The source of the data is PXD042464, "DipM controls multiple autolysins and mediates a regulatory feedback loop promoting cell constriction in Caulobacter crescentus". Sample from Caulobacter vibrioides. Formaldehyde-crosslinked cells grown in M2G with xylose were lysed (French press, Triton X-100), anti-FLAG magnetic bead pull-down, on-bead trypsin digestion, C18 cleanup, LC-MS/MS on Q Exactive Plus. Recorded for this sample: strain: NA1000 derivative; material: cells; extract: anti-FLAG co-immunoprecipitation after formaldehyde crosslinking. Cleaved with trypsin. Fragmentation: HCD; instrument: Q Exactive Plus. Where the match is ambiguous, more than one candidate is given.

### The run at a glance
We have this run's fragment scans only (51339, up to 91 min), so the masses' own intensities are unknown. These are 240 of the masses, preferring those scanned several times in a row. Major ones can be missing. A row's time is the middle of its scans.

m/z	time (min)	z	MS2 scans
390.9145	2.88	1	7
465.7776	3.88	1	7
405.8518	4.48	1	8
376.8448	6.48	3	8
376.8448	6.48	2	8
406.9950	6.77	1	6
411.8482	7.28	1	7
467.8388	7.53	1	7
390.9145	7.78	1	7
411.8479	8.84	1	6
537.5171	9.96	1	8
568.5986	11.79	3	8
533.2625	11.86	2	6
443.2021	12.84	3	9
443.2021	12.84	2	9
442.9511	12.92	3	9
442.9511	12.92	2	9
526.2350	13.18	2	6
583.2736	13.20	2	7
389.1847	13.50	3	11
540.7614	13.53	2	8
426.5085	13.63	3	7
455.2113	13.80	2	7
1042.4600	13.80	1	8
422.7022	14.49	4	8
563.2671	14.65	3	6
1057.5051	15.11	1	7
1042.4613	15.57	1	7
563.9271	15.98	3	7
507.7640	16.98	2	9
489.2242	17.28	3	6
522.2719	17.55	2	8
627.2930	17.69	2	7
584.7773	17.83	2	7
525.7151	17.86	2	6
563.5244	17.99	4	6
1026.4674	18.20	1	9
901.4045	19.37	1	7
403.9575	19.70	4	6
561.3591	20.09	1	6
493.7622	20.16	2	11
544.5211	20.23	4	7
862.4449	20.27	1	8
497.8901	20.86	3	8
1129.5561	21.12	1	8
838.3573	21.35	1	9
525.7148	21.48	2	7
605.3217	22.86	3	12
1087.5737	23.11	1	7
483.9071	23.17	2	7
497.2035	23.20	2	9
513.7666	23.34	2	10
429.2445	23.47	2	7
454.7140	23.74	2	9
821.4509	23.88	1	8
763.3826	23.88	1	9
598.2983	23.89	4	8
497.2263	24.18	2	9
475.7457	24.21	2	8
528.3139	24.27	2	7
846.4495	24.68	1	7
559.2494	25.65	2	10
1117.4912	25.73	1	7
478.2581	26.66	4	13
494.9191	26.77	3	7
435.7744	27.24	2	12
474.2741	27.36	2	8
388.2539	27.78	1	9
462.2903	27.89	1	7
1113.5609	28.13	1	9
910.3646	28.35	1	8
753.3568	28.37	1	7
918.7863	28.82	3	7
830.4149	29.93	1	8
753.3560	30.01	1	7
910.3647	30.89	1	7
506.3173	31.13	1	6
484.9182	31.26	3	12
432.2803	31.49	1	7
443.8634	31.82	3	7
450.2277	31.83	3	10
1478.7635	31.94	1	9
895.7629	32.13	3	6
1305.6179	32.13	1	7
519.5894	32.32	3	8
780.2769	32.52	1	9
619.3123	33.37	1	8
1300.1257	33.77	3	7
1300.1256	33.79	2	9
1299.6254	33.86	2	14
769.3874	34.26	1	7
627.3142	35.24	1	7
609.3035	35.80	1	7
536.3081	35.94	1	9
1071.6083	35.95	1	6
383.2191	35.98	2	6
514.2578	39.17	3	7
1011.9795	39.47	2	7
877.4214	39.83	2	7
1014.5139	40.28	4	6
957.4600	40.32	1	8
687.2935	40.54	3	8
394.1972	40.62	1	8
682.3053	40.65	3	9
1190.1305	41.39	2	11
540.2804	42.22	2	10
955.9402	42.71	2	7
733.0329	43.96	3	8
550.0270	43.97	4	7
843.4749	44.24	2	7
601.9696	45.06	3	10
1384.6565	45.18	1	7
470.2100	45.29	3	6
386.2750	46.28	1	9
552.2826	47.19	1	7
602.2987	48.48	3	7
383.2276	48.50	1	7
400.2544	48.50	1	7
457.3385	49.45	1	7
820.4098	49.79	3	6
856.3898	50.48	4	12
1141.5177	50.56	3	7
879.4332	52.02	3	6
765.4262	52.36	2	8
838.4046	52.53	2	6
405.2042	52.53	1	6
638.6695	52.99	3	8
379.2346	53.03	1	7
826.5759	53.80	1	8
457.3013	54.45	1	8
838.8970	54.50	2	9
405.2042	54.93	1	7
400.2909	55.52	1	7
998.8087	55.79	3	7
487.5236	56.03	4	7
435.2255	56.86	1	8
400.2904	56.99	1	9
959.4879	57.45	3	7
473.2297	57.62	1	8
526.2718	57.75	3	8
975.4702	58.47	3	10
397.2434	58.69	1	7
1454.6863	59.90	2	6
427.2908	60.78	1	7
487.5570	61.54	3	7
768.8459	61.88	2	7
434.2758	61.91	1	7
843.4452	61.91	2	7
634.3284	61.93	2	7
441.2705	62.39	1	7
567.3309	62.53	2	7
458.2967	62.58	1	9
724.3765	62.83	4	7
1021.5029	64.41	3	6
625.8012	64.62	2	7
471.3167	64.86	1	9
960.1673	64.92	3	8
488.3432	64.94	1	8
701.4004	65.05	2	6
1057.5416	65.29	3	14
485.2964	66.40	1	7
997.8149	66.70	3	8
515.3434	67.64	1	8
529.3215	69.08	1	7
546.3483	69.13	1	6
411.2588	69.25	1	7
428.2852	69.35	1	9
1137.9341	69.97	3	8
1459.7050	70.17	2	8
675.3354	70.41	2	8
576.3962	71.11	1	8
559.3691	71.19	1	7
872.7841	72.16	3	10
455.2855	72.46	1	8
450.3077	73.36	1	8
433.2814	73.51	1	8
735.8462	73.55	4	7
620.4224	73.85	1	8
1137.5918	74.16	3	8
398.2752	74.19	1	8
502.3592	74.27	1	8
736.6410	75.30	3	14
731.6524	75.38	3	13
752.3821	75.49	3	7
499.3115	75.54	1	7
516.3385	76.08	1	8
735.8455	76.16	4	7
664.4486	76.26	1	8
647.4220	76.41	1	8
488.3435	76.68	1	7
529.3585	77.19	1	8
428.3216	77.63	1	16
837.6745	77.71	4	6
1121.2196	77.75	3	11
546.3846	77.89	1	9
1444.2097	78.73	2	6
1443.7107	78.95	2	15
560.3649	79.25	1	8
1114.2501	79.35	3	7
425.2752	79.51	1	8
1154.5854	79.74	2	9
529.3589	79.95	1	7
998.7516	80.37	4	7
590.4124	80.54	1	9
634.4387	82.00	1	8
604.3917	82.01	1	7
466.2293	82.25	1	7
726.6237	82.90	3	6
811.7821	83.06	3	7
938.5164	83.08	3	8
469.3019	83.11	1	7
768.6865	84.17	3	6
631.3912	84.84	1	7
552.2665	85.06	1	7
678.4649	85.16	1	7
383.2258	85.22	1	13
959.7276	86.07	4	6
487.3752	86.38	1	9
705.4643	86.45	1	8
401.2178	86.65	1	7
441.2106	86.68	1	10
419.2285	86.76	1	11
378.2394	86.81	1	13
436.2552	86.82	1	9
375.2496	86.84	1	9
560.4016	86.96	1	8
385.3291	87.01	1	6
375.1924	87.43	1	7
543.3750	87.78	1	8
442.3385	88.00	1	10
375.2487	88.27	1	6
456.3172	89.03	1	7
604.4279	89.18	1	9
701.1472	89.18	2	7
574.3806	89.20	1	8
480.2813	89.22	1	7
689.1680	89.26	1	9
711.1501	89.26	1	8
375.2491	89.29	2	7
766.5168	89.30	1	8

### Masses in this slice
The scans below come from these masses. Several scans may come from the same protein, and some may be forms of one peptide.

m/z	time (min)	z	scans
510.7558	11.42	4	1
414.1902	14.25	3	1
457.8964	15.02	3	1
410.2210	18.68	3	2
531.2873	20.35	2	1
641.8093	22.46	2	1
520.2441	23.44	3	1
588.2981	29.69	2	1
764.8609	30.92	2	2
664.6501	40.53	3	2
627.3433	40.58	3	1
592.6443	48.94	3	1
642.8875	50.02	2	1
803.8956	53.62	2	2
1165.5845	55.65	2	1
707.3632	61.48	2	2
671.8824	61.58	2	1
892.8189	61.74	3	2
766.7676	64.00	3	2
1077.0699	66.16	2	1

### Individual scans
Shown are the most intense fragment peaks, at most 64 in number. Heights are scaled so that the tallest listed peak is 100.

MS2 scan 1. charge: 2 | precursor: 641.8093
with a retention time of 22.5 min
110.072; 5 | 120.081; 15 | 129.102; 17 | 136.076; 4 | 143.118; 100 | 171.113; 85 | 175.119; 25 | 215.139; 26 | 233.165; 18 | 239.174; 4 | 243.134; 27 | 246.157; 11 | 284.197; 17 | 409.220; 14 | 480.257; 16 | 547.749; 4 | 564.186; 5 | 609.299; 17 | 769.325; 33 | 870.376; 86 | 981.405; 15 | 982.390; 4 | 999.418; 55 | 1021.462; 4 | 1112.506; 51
Assignment: AVLETC[Carbamidomethyl]EAYAR 0.99
Protein: Acetyltransferase (CCNA_00914, A0A0H3C5W8)
Fragment assignments:
| m/z | ion |
|---|---|
| 175.119 | y1 |
| 246.157 | y2 |
| 409.220 | y3 |
| 480.257 | y4 |
| 609.299 | y5 |
| 769.325 | y6 |
| 870.376 | y7 |
| 999.418 | y8 |
| 1112.506 | y9 |
| 171.113 | b2 |
| 284.197 | b3 |
| 981.405 | y8-H2O |
| 982.390 | y8-NH3 |
| 547.749 | y9-H2O²⁺ |
| 143.118 | a2 |
| 215.139 | internal LE-CO |
| 243.134 | internal LE |
| 136.076 | imm. Y |

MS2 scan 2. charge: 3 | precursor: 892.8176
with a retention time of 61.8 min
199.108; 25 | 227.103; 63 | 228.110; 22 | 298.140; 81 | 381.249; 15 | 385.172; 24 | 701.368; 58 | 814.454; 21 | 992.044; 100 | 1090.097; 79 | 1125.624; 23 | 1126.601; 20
Assignment: ISPEAPVPVIAVEKETAMLGGAGNVAR 0.60; something unlisted 0.40
Protein: Bifunctional protein HldE (hldE, Q9A2C5), if the peptide is right
Fragment assignments:
| m/z | ion |
|---|---|
| 701.368 | y8 |
| 814.454 | y9 |
| 992.044 | y20²⁺ |
| 1090.097 | y22²⁺ |
| 1125.624 | y23²⁺ |
| 199.108 | internal PE-CO |
| 227.103 | internal PE |
| 298.140 | internal PEA |
| 381.249 | internal PVIA |
| 385.172 | internal SPEA |

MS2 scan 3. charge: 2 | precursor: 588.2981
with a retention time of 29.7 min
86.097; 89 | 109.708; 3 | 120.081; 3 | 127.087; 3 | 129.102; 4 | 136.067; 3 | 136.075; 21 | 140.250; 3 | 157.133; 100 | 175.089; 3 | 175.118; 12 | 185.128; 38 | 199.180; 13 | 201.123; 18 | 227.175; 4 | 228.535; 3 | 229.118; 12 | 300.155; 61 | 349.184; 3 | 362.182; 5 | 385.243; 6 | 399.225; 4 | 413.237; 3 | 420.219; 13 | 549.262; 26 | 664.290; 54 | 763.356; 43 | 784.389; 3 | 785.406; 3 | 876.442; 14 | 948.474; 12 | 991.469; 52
Assignment: AIDLVDEASSR 0.99
Protein: Chaperone protein ClpB (clpB, Q9A9T4)
Fragment assignments:
| m/z | ion |
|---|---|
| 175.118 | y1 |
| 349.184 | y3 |
| 420.219 | y4 |
| 549.262 | y5 |
| 664.290 | y6 |
| 763.356 | y7 |
| 876.442 | y8 |
| 991.469 | y9 |
| 185.128 | b2 |
| 300.155 | b3 |
| 413.237 | b4 |
| 157.133 | a2 |
| 385.243 | a4 |
| 201.123 | internal ID-CO |
| 229.118 | internal ID |
| 86.097 | imm. L/I |

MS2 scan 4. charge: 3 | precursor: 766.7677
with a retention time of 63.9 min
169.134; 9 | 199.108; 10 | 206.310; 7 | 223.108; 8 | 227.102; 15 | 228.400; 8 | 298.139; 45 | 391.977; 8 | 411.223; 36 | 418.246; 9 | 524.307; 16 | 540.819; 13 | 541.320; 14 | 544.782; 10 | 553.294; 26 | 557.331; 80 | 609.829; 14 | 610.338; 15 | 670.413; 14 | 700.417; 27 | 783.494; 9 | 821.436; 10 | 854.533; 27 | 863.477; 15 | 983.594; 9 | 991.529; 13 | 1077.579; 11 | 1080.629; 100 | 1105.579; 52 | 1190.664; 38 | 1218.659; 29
Assignment: FLRPVSYQNLPEALLPAELK 0.99
Protein: 2,5-dioxovalerate dehydrogenase (CCNA_02881, A0A0H3CBS0)
Fragment assignments:
| m/z | ion |
|---|---|
| 557.331 | y5 |
| 670.413 | y6 |
| 783.494 | y7 |
| 854.533 | y8 |
| 1080.629 | y10 |
| 540.819 | y10²⁺ |
| 700.417 | b6 |
| 863.477 | b7 |
| 991.529 | b8 |
| 1105.579 | b9 |
| 553.294 | b9²⁺ |
| 1218.659 | b10 |
| 609.829 | b10²⁺ |
| 544.782 | b9-NH3²⁺ |
| 1077.579 | a9 |
| 1190.664 | a10 |
| 199.108 | internal PE-CO |
| 227.102 | internal PE |
| 298.139 | internal PEA |
| 411.223 | internal LPEA |
| 524.307 | internal PEALL |
| 541.320 | y10²⁺ isotope |

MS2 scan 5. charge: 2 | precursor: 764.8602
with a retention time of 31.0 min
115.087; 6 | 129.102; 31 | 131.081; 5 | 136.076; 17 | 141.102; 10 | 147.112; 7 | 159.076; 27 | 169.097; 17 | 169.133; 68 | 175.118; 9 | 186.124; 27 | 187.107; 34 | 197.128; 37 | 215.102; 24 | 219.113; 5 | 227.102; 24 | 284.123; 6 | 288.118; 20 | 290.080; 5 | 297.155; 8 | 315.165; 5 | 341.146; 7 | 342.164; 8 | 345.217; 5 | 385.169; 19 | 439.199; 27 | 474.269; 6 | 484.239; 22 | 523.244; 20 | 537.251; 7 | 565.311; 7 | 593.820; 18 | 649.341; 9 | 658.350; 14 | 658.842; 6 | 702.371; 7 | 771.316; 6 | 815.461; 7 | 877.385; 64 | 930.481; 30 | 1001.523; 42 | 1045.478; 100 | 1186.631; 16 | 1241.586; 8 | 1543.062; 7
Assignment: TGEPVPAPQDMMQK 0.99
Protein: peptidylprolyl isomerase (CCNA_01654, A0A0H3C747)
Fragment assignments:
| m/z | ion |
|---|---|
| 147.112 | y1 |
| 537.251 | y4 |
| 877.385 | y7 |
| 439.199 | y7²⁺ |
| 1045.478 | y9 |
| 523.244 | y9²⁺ |
| 159.076 | b2 |
| 288.118 | b3 |
| 385.169 | b4 |
| 484.239 | b5 |
| 129.102 | y1-H2O |
| 131.081 | a2 |
| 284.123 | internal GEP |
| 297.155 | internal APQ |
| 341.146 | internal PQD |

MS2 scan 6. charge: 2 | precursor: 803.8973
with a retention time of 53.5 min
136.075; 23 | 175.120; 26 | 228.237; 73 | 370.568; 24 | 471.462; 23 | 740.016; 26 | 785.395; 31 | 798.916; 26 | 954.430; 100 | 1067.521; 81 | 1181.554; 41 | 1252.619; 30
Assignment: ISGPANLDEFTTWR 0.90
Protein: NAD-dependent benzaldehyde dehydrogenase II (CCNA_02480, A0A0H3C9W2)
Fragment assignments:
| m/z | ion |
|---|---|
| 175.120 | y1 |
| 954.430 | y7 |
| 1067.521 | y8 |
| 1181.554 | y9 |
| 1252.619 | y10 |

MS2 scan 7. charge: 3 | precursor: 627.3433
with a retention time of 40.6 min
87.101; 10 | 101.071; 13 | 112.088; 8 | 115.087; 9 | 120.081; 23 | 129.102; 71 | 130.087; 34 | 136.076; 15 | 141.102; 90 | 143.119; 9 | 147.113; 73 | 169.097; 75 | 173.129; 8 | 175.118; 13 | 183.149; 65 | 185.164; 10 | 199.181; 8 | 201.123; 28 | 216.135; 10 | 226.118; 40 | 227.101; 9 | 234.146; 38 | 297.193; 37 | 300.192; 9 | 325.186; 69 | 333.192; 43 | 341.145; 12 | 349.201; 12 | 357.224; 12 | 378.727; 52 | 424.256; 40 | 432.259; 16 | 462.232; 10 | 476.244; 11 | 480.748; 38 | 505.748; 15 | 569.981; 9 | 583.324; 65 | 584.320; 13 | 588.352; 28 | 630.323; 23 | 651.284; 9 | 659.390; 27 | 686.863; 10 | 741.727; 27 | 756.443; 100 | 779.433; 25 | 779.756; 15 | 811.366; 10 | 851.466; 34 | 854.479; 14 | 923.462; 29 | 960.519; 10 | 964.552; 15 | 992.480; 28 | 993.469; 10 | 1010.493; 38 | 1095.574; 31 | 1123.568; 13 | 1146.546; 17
Assignment: ISRPEPQDSLPAGVVWK at M+1 0.99
Protein: Sialic acid-specific 9-O-acetylesterase (CCNA_00840, A0A0H3C4Q6)
Fragment assignments:
| m/z | ion |
|---|---|
| 147.113 | y1 |
| 333.192 | y2 |
| 432.259 | y3 |
| 588.352 | y5 |
| 659.390 | y6 |
| 756.443 | y7 |
| 378.727 | y7²⁺ |
| 201.123 | b2 |
| 357.224 | b3 |
| 583.324 | b5 |
| 923.462 | b8 |
| 462.232 | b8²⁺ |
| 1010.493 | b9 |
| 505.748 | b9²⁺ |
| 1123.568 | b10 |
| 129.102 | y1-H2O |
| 130.087 | y1-NH3 |
| 992.480 | b9-H2O |
| 993.469 | b9-NH3 |
| 173.129 | a2 |
| 1095.574 | a10 |
| 226.118 | internal PAG |
| 325.186 | internal PAGV |
| 341.145 | internal PQD |
| 424.256 | internal PAGVV |
| 101.071 | imm. Q |
| 112.088 | imm. R-NH3 |

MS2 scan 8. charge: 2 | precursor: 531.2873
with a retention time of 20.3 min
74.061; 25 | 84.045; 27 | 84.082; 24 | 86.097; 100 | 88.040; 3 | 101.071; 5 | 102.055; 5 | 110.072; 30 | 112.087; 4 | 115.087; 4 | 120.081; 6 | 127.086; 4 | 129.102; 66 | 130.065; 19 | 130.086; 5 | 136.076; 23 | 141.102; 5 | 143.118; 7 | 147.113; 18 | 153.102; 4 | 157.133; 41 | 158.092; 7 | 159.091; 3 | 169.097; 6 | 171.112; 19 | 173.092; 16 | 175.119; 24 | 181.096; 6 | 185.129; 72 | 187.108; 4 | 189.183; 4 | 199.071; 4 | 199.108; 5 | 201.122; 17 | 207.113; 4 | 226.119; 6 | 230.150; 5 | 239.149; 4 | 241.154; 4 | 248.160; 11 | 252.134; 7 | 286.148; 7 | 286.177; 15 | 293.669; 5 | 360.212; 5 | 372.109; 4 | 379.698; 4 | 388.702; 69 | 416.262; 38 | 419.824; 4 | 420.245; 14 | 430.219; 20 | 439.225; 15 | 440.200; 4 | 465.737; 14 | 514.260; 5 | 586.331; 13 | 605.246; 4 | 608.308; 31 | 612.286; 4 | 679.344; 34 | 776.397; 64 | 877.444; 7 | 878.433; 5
Assignment: LATPAGMTATK 0.99
Protein: Sialic acid-specific 9-O-acetylesterase (CCNA_00840, A0A0H3C4Q6)
Fragment assignments:
| m/z | ion |
|---|---|
| 147.113 | y1 |
| 248.160 | y2 |
| 420.245 | y4 |
| 608.308 | y6 |
| 679.344 | y7 |
| 776.397 | y8 |
| 388.702 | y8²⁺ |
| 877.444 | y9 |
| 439.225 | y9²⁺ |
| 185.129 | b2 |
| 286.177 | b3 |
| 129.102 | y1-H2O |
| 130.086 | y1-NH3 |
| 230.150 | y2-H2O |
| 379.698 | y8-H2O²⁺ |
| 430.219 | y9-H2O²⁺ |
| 465.737 | y10-H2O²⁺ |
| 157.133 | a2 |
| 141.102 | internal PA-CO |
| 169.097 | internal PA |
| 171.112 | internal TP-CO |
| 173.092 | internal AT |
| 181.096 | internal TP-H2O |
| 199.108 | internal TP |
| 226.119 | internal PAG |
| 74.061 | imm. T |
| 84.082 | imm. K-NH3 |
| 86.097 | imm. L/I |

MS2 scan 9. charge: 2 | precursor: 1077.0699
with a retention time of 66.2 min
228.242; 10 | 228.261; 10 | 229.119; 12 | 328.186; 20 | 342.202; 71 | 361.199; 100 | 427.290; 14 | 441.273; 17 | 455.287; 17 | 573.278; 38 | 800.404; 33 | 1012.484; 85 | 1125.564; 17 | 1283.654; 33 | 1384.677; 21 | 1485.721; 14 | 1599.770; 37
Assignment: LIDLVNTTSALPDNIPDWR 0.99
Protein: Beta-lactamase (CCNA_00611, A0A0H3C672)
Fragment assignments:
| m/z | ion |
|---|---|
| 361.199 | y2 |
| 573.278 | y4 |
| 800.404 | y6 |
| 1012.484 | y8 |
| 1125.564 | y9 |
| 1283.654 | y11 |
| 1384.677 | y12 |
| 1485.721 | y13 |
| 1599.770 | y14 |
| 342.202 | b3 |
| 455.287 | b4 |
| 427.290 | a4 |
| 229.119 | internal ID |
| 328.186 | internal DLV |
| 441.273 | internal IDLV |

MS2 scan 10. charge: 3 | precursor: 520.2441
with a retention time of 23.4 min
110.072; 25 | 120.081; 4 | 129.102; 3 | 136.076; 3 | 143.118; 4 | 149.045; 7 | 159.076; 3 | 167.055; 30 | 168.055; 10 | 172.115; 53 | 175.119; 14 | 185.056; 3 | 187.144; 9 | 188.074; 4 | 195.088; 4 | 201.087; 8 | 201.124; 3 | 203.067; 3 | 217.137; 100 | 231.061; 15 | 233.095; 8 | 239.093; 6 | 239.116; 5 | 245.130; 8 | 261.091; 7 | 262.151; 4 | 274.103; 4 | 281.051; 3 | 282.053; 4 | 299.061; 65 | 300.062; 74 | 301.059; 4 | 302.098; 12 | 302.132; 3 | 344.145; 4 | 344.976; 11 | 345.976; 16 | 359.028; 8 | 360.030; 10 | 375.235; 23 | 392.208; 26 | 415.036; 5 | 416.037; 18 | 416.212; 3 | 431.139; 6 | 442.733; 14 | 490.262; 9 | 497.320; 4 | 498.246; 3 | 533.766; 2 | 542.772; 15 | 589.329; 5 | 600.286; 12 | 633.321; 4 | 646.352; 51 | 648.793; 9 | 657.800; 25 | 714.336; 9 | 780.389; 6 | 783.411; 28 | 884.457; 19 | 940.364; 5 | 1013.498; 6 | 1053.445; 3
Assignment: MIDDAETHGVDLSR 0.99
Protein: N-acyl-D-glucosamine 2-epimerase (CCNA_03732, A0A0H3CCZ1)
Fragment assignments:
| m/z | ion |
|---|---|
| 175.119 | y1 |
| 262.151 | y2 |
| 375.235 | y3 |
| 490.262 | y4 |
| 589.329 | y5 |
| 646.352 | y6 |
| 783.411 | y7 |
| 392.208 | y7²⁺ |
| 884.457 | y8 |
| 442.733 | y8²⁺ |
| 1013.498 | y9 |
| 542.772 | y10²⁺ |
| 600.286 | y11²⁺ |
| 657.800 | y12²⁺ |
| 714.336 | y13²⁺ |
| 245.130 | b2 |
| 498.246 | y9-H2O²⁺ |
| 533.766 | y10-H2O²⁺ |
| 648.793 | y12-H2O²⁺ |
| 217.137 | a2 |
| 195.088 | internal HG |
| 201.087 | internal AE |
| 201.124 | internal LS |
| 203.067 | internal DD-CO |
| 231.061 | internal DD |
| 302.098 | internal DDA |
| 302.132 | internal AET |
| 344.145 | internal IDD |
| 431.139 | internal DDAE |
| 110.072 | imm. H |

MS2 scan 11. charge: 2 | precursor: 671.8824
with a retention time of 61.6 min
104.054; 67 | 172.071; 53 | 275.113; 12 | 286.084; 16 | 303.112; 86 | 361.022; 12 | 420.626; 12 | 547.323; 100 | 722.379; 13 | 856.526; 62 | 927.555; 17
Assignment: NGMIAPLVPFGVK 0.90
Protein: Sialic acid-specific 9-O-acetylesterase (CCNA_00840, A0A0H3C4Q6)
Fragment assignments:
| m/z | ion |
|---|---|
| 547.323 | y5 |
| 856.526 | y8 |
| 927.555 | y9 |
| 172.071 | b2 |
| 303.112 | b3 |
| 286.084 | b3-NH3 |
| 275.113 | a3 |
| 104.054 | imm. M |

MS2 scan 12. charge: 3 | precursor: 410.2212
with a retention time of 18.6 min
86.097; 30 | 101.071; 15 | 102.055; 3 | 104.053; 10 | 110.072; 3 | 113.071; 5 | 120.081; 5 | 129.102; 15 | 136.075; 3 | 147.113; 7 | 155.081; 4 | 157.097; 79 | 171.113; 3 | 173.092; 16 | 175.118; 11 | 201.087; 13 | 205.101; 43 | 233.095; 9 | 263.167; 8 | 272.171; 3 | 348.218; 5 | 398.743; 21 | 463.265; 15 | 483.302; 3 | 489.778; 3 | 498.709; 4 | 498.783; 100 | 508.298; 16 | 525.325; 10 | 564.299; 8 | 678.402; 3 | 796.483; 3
Assignment: TMAETGLPRPR 0.99
Protein: 2,5-dioxovalerate dehydrogenase (CCNA_02881, A0A0H3CBS0)
Fragment assignments:
| m/z | ion |
|---|---|
| 175.118 | y1 |
| 272.171 | y2 |
| 525.325 | y4 |
| 263.167 | y4²⁺ |
| 348.218 | y6²⁺ |
| 796.483 | y7 |
| 398.743 | y7²⁺ |
| 463.265 | y8²⁺ |
| 498.783 | y9²⁺ |
| 564.299 | y10²⁺ |
| 233.095 | b2 |
| 508.298 | y4-NH3 |
| 678.402 | y6-NH3 |
| 489.778 | y9-H2O²⁺ |
| 205.101 | a2 |
| 171.113 | internal GL |
| 173.092 | internal AE-CO |
| 201.087 | internal AE |
| 86.097 | imm. L/I |
| 102.055 | imm. E |
| 104.053 | imm. M |

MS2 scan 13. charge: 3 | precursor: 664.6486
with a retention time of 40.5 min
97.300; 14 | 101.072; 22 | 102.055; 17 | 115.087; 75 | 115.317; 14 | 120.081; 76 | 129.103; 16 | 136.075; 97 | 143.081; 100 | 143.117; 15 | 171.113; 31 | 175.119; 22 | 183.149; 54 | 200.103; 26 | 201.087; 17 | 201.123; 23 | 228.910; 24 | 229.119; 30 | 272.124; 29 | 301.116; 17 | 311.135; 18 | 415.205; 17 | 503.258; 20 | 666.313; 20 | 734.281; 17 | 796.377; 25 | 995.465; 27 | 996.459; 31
Assignment: unknown

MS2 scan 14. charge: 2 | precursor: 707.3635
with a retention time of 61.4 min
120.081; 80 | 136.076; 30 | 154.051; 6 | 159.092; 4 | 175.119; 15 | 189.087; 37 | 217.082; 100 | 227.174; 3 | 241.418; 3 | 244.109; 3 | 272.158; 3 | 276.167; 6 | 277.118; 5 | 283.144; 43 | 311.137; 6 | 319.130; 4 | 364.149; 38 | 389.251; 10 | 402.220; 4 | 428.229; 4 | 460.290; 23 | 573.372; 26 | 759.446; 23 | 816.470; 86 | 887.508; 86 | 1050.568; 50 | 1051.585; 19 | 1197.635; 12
Assignment: none found

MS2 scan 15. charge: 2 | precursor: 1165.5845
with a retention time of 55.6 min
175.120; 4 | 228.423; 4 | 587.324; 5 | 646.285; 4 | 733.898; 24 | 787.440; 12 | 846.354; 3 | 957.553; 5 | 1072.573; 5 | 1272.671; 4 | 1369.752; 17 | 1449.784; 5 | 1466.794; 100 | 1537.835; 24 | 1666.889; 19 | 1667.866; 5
Assignment: GYDGTGLEAPPSIDAVSLGAGNLR 0.90
Protein: Beta-lactamase (CCNA_00611, A0A0H3C672)
Fragment assignments:
| m/z | ion |
|---|---|
| 175.120 | y1 |
| 587.324 | y6 |
| 787.440 | y8 |
| 957.553 | y10 |
| 1072.573 | y11 |
| 1272.671 | y13 |
| 1369.752 | y14 |
| 1466.794 | y15 |
| 733.898 | y15²⁺ |
| 1537.835 | y16 |
| 1666.889 | y17 |
| 1449.784 | y15-NH3 |
| 646.285 | b7-H2O |
| 846.354 | b9-H2O |

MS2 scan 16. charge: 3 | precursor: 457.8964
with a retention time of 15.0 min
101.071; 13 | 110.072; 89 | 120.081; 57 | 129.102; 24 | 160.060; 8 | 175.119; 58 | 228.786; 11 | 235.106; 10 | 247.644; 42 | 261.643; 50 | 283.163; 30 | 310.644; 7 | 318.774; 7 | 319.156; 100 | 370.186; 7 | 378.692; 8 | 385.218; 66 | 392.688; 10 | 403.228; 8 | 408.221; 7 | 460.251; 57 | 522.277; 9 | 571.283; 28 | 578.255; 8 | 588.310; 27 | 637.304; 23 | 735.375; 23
Assignment: RIDHDFQGVER 0.99
Protein: Single domain receiver protein CleB (cleB, A0A0H3C7W7)
Fragment assignments:
| m/z | ion |
|---|---|
| 175.119 | y1 |
| 403.228 | y3 |
| 460.251 | y4 |
| 588.310 | y5 |
| 735.375 | y6 |
| 385.218 | b3 |
| 522.277 | b4 |
| 261.643 | b4²⁺ |
| 637.304 | b5 |
| 319.156 | b5²⁺ |
| 392.688 | b6²⁺ |
| 571.283 | y5-NH3 |
| 310.644 | b5-NH3²⁺ |
| 101.071 | imm. Q |
| 110.072 | imm. H |
| 120.081 | imm. F |

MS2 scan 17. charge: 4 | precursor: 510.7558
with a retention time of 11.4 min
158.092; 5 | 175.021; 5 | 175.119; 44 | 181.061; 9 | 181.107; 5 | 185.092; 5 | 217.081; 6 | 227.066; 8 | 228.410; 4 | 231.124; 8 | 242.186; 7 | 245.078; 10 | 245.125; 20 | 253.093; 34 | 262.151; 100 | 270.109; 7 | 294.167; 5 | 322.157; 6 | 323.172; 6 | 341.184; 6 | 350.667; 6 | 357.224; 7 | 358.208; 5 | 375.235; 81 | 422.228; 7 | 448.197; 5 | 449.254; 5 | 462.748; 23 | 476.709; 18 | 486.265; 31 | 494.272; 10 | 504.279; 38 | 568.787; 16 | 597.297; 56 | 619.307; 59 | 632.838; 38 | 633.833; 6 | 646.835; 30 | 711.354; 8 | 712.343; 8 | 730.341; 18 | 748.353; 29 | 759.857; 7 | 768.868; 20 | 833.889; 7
Assignment: LKHDHRHPDGVEDELSR 0.99
Protein: Secreted protein (CCNA_00391, A0A0H3C573)
Fragment assignments:
| m/z | ion |
|---|---|
| 175.119 | y1 |
| 262.151 | y2 |
| 375.235 | y3 |
| 504.279 | y4 |
| 619.307 | y5 |
| 748.353 | y6 |
| 242.186 | b2 |
| 494.272 | b4 |
| 462.748 | b7²⁺ |
| 341.184 | b8³⁺ |
| 568.787 | b9²⁺ |
| 597.297 | b10²⁺ |
| 646.835 | b11²⁺ |
| 711.354 | b12²⁺ |
| 768.868 | b13²⁺ |
| 158.092 | y1-NH3 |
| 245.125 | y2-NH3 |
| 357.224 | y3-H2O |
| 358.208 | y3-NH3 |
| 486.265 | y4-H2O |
| 730.341 | y6-H2O |
| 759.857 | b13-H2O²⁺ |
| 217.081 | internal ED-CO |
| 227.066 | internal ED-H2O |
| 245.078 | internal ED |
| 253.093 | internal HD |
| 270.109 | internal PDG |
| 294.167 | internal HR |

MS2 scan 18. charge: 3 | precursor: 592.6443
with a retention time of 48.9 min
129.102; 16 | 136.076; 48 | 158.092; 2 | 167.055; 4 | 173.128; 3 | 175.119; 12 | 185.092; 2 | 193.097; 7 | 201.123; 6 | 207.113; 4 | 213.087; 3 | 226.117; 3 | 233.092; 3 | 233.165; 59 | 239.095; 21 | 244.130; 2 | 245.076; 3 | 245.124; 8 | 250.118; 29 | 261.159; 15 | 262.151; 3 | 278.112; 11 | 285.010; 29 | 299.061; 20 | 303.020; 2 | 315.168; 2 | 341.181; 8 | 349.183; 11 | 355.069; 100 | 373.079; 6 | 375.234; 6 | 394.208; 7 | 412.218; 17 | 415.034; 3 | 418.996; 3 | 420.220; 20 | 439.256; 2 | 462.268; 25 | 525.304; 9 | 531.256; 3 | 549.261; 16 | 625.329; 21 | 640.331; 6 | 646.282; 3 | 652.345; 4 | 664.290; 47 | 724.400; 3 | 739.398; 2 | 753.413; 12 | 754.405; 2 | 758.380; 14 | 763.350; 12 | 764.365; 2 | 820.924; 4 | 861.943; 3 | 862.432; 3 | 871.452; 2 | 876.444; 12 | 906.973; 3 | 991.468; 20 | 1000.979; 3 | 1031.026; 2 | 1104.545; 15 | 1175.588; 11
Relative to scan 3, this peptide measures about 600.33 Da heavier. Shared peaks include that scan's y1, y3, y4, y5, y6, y7, y8 and y9.
Assignment: FLPDKAIDLVDEASSR 0.99
Protein: Chaperone protein ClpB (clpB, Q9A9T4)
Fragment assignments:
| m/z | ion |
|---|---|
| 175.119 | y1 |
| 262.151 | y2 |
| 349.183 | y3 |
| 420.220 | y4 |
| 549.261 | y5 |
| 664.290 | y6 |
| 763.350 | y7 |
| 876.444 | y8 |
| 991.468 | y9 |
| 1104.545 | y10 |
| 1175.588 | y11 |
| 652.345 | y12²⁺ |
| 758.380 | y14²⁺ |
| 261.159 | b2 |
| 158.092 | y1-NH3 |
| 245.124 | y2-NH3 |
| 531.256 | y5-H2O |
| 646.282 | y6-H2O |
| 233.165 | a2 |
| 315.168 | internal DKA |
| 341.181 | internal PDK |
| 412.218 | internal PDKA |
| 525.304 | internal PDKAI |
| 640.331 | internal PDKAID |

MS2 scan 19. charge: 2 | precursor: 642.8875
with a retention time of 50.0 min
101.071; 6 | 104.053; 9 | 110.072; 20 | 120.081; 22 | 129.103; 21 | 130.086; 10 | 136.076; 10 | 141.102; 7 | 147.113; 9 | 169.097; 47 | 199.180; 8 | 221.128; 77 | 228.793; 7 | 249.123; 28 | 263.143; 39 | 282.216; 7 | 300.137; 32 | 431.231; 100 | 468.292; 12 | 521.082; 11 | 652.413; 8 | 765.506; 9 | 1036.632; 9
Assignment: TFTGLLLAHAIK 0.90
Protein: Beta-lactamase (CCNA_00611, A0A0H3C672)
Fragment assignments:
| m/z | ion |
|---|---|
| 147.113 | y1 |
| 468.292 | y4 |
| 652.413 | y6 |
| 765.506 | y7 |
| 249.123 | b2 |
| 129.103 | y1-H2O |
| 130.086 | y1-NH3 |
| 221.128 | a2 |
| 110.072 | imm. H |
| 120.081 | imm. F |

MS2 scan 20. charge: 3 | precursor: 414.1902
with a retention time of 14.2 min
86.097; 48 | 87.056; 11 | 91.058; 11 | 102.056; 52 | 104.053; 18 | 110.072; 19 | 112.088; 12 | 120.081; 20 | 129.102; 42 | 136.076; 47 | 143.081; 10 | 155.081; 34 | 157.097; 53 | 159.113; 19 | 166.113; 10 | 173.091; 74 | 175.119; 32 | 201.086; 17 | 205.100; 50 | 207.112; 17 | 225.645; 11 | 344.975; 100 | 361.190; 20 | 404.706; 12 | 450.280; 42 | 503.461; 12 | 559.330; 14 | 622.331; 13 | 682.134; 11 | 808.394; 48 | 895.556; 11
Assignment: AETMGEGDFRK 0.90
Protein: Aldo/keto reductase family protein (CCNA_03097, A0A0H3CCD3)
Fragment assignments:
| m/z | ion |
|---|---|
| 450.280 | y3 |
| 225.645 | y3²⁺ |
| 622.331 | y5 |
| 808.394 | y7 |
| 404.706 | y7²⁺ |
| 201.086 | b2 |
| 129.102 | y1-H2O |
| 173.091 | a2 |
| 102.056 | imm. E |
| 104.053 | imm. M |
| 112.088 | imm. R-NH3 |
| 120.081 | imm. F |

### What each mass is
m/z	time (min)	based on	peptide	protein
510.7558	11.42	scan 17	LKHDHRHPDGVEDELSR	Secreted protein (A0A0H3C573)
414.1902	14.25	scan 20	AETMGEGDFRK	Aldo/keto reductase family protein (A0A0H3CCD3)
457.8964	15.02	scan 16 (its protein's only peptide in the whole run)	RIDHDFQGVER	cleB (rests on one peptide)
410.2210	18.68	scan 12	TMAETGLPRPR	2,5-dioxovalerate dehydrogenase (A0A0H3CBS0)
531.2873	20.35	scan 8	LATPAGMTATK	Sialic acid-specific 9-O-acetylesterase (A0A0H3C4Q6)
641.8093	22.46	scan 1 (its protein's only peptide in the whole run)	AVLETC[Carbamidomethyl]EAYAR	Acetyltransferase (A0A0H3C5W8) (rests on one peptide)
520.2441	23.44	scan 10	MIDDAETHGVDLSR	N-acyl-D-glucosamine 2-epimerase (A0A0H3CCZ1)
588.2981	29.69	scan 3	AIDLVDEASSR	clpB
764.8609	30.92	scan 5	TGEPVPAPQDMMQK	peptidylprolyl isomerase (A0A0H3C747)
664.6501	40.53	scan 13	unknown	-
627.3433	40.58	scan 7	ISRPEPQDSLPAGVVWK at M+1	Sialic acid-specific 9-O-acetylesterase (A0A0H3C4Q6)
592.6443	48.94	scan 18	FLPDKAIDLVDEASSR	clpB
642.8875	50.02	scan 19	TFTGLLLAHAIK	Beta-lactamase (A0A0H3C672)
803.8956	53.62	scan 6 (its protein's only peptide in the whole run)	ISGPANLDEFTTWR	NAD-dependent benzaldehyde dehydrogenase II (A0A0H3C9W2) (rests on one peptide)
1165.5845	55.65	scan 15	GYDGTGLEAPPSIDAVSLGAGNLR	Beta-lactamase (A0A0H3C672)
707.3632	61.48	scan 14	unknown	-
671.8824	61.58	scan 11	NGMIAPLVPFGVK	Sialic acid-specific 9-O-acetylesterase (A0A0H3C4Q6)
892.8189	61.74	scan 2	ISPEAPVPVIAVEKETAMLGGAGNVAR (uncertain)	hldE, if the peptide is right
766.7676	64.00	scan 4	FLRPVSYQNLPEALLPAELK	2,5-dioxovalerate dehydrogenase (A0A0H3CBS0)
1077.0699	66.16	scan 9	LIDLVNTTSALPDNIPDWR	Beta-lactamase (A0A0H3C672)

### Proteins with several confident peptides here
- Scans 3 and 18: 2 peptides of Chaperone protein ClpB (clpB, Q9A9T4). These scans cover residues 385-400 of its 859 residues.
- Scans 4 and 12: 2 peptides of 2,5-dioxovalerate dehydrogenase (CCNA_02881, A0A0H3CBS0). These scans cover residues 89-99 and 491-510 of its 528 residues.
- Scans 7, 8 and 11: 3 peptides of Sialic acid-specific 9-O-acetylesterase (CCNA_00840, A0A0H3C4Q6). These scans cover residues 144-160, 417-429 and 602-612 of its 641 residues.
- Scans 9, 15 and 19: 3 peptides of Beta-lactamase (CCNA_00611, A0A0H3C672). These scans cover residues 93-104, 134-152 and 247-270 of its 490 residues.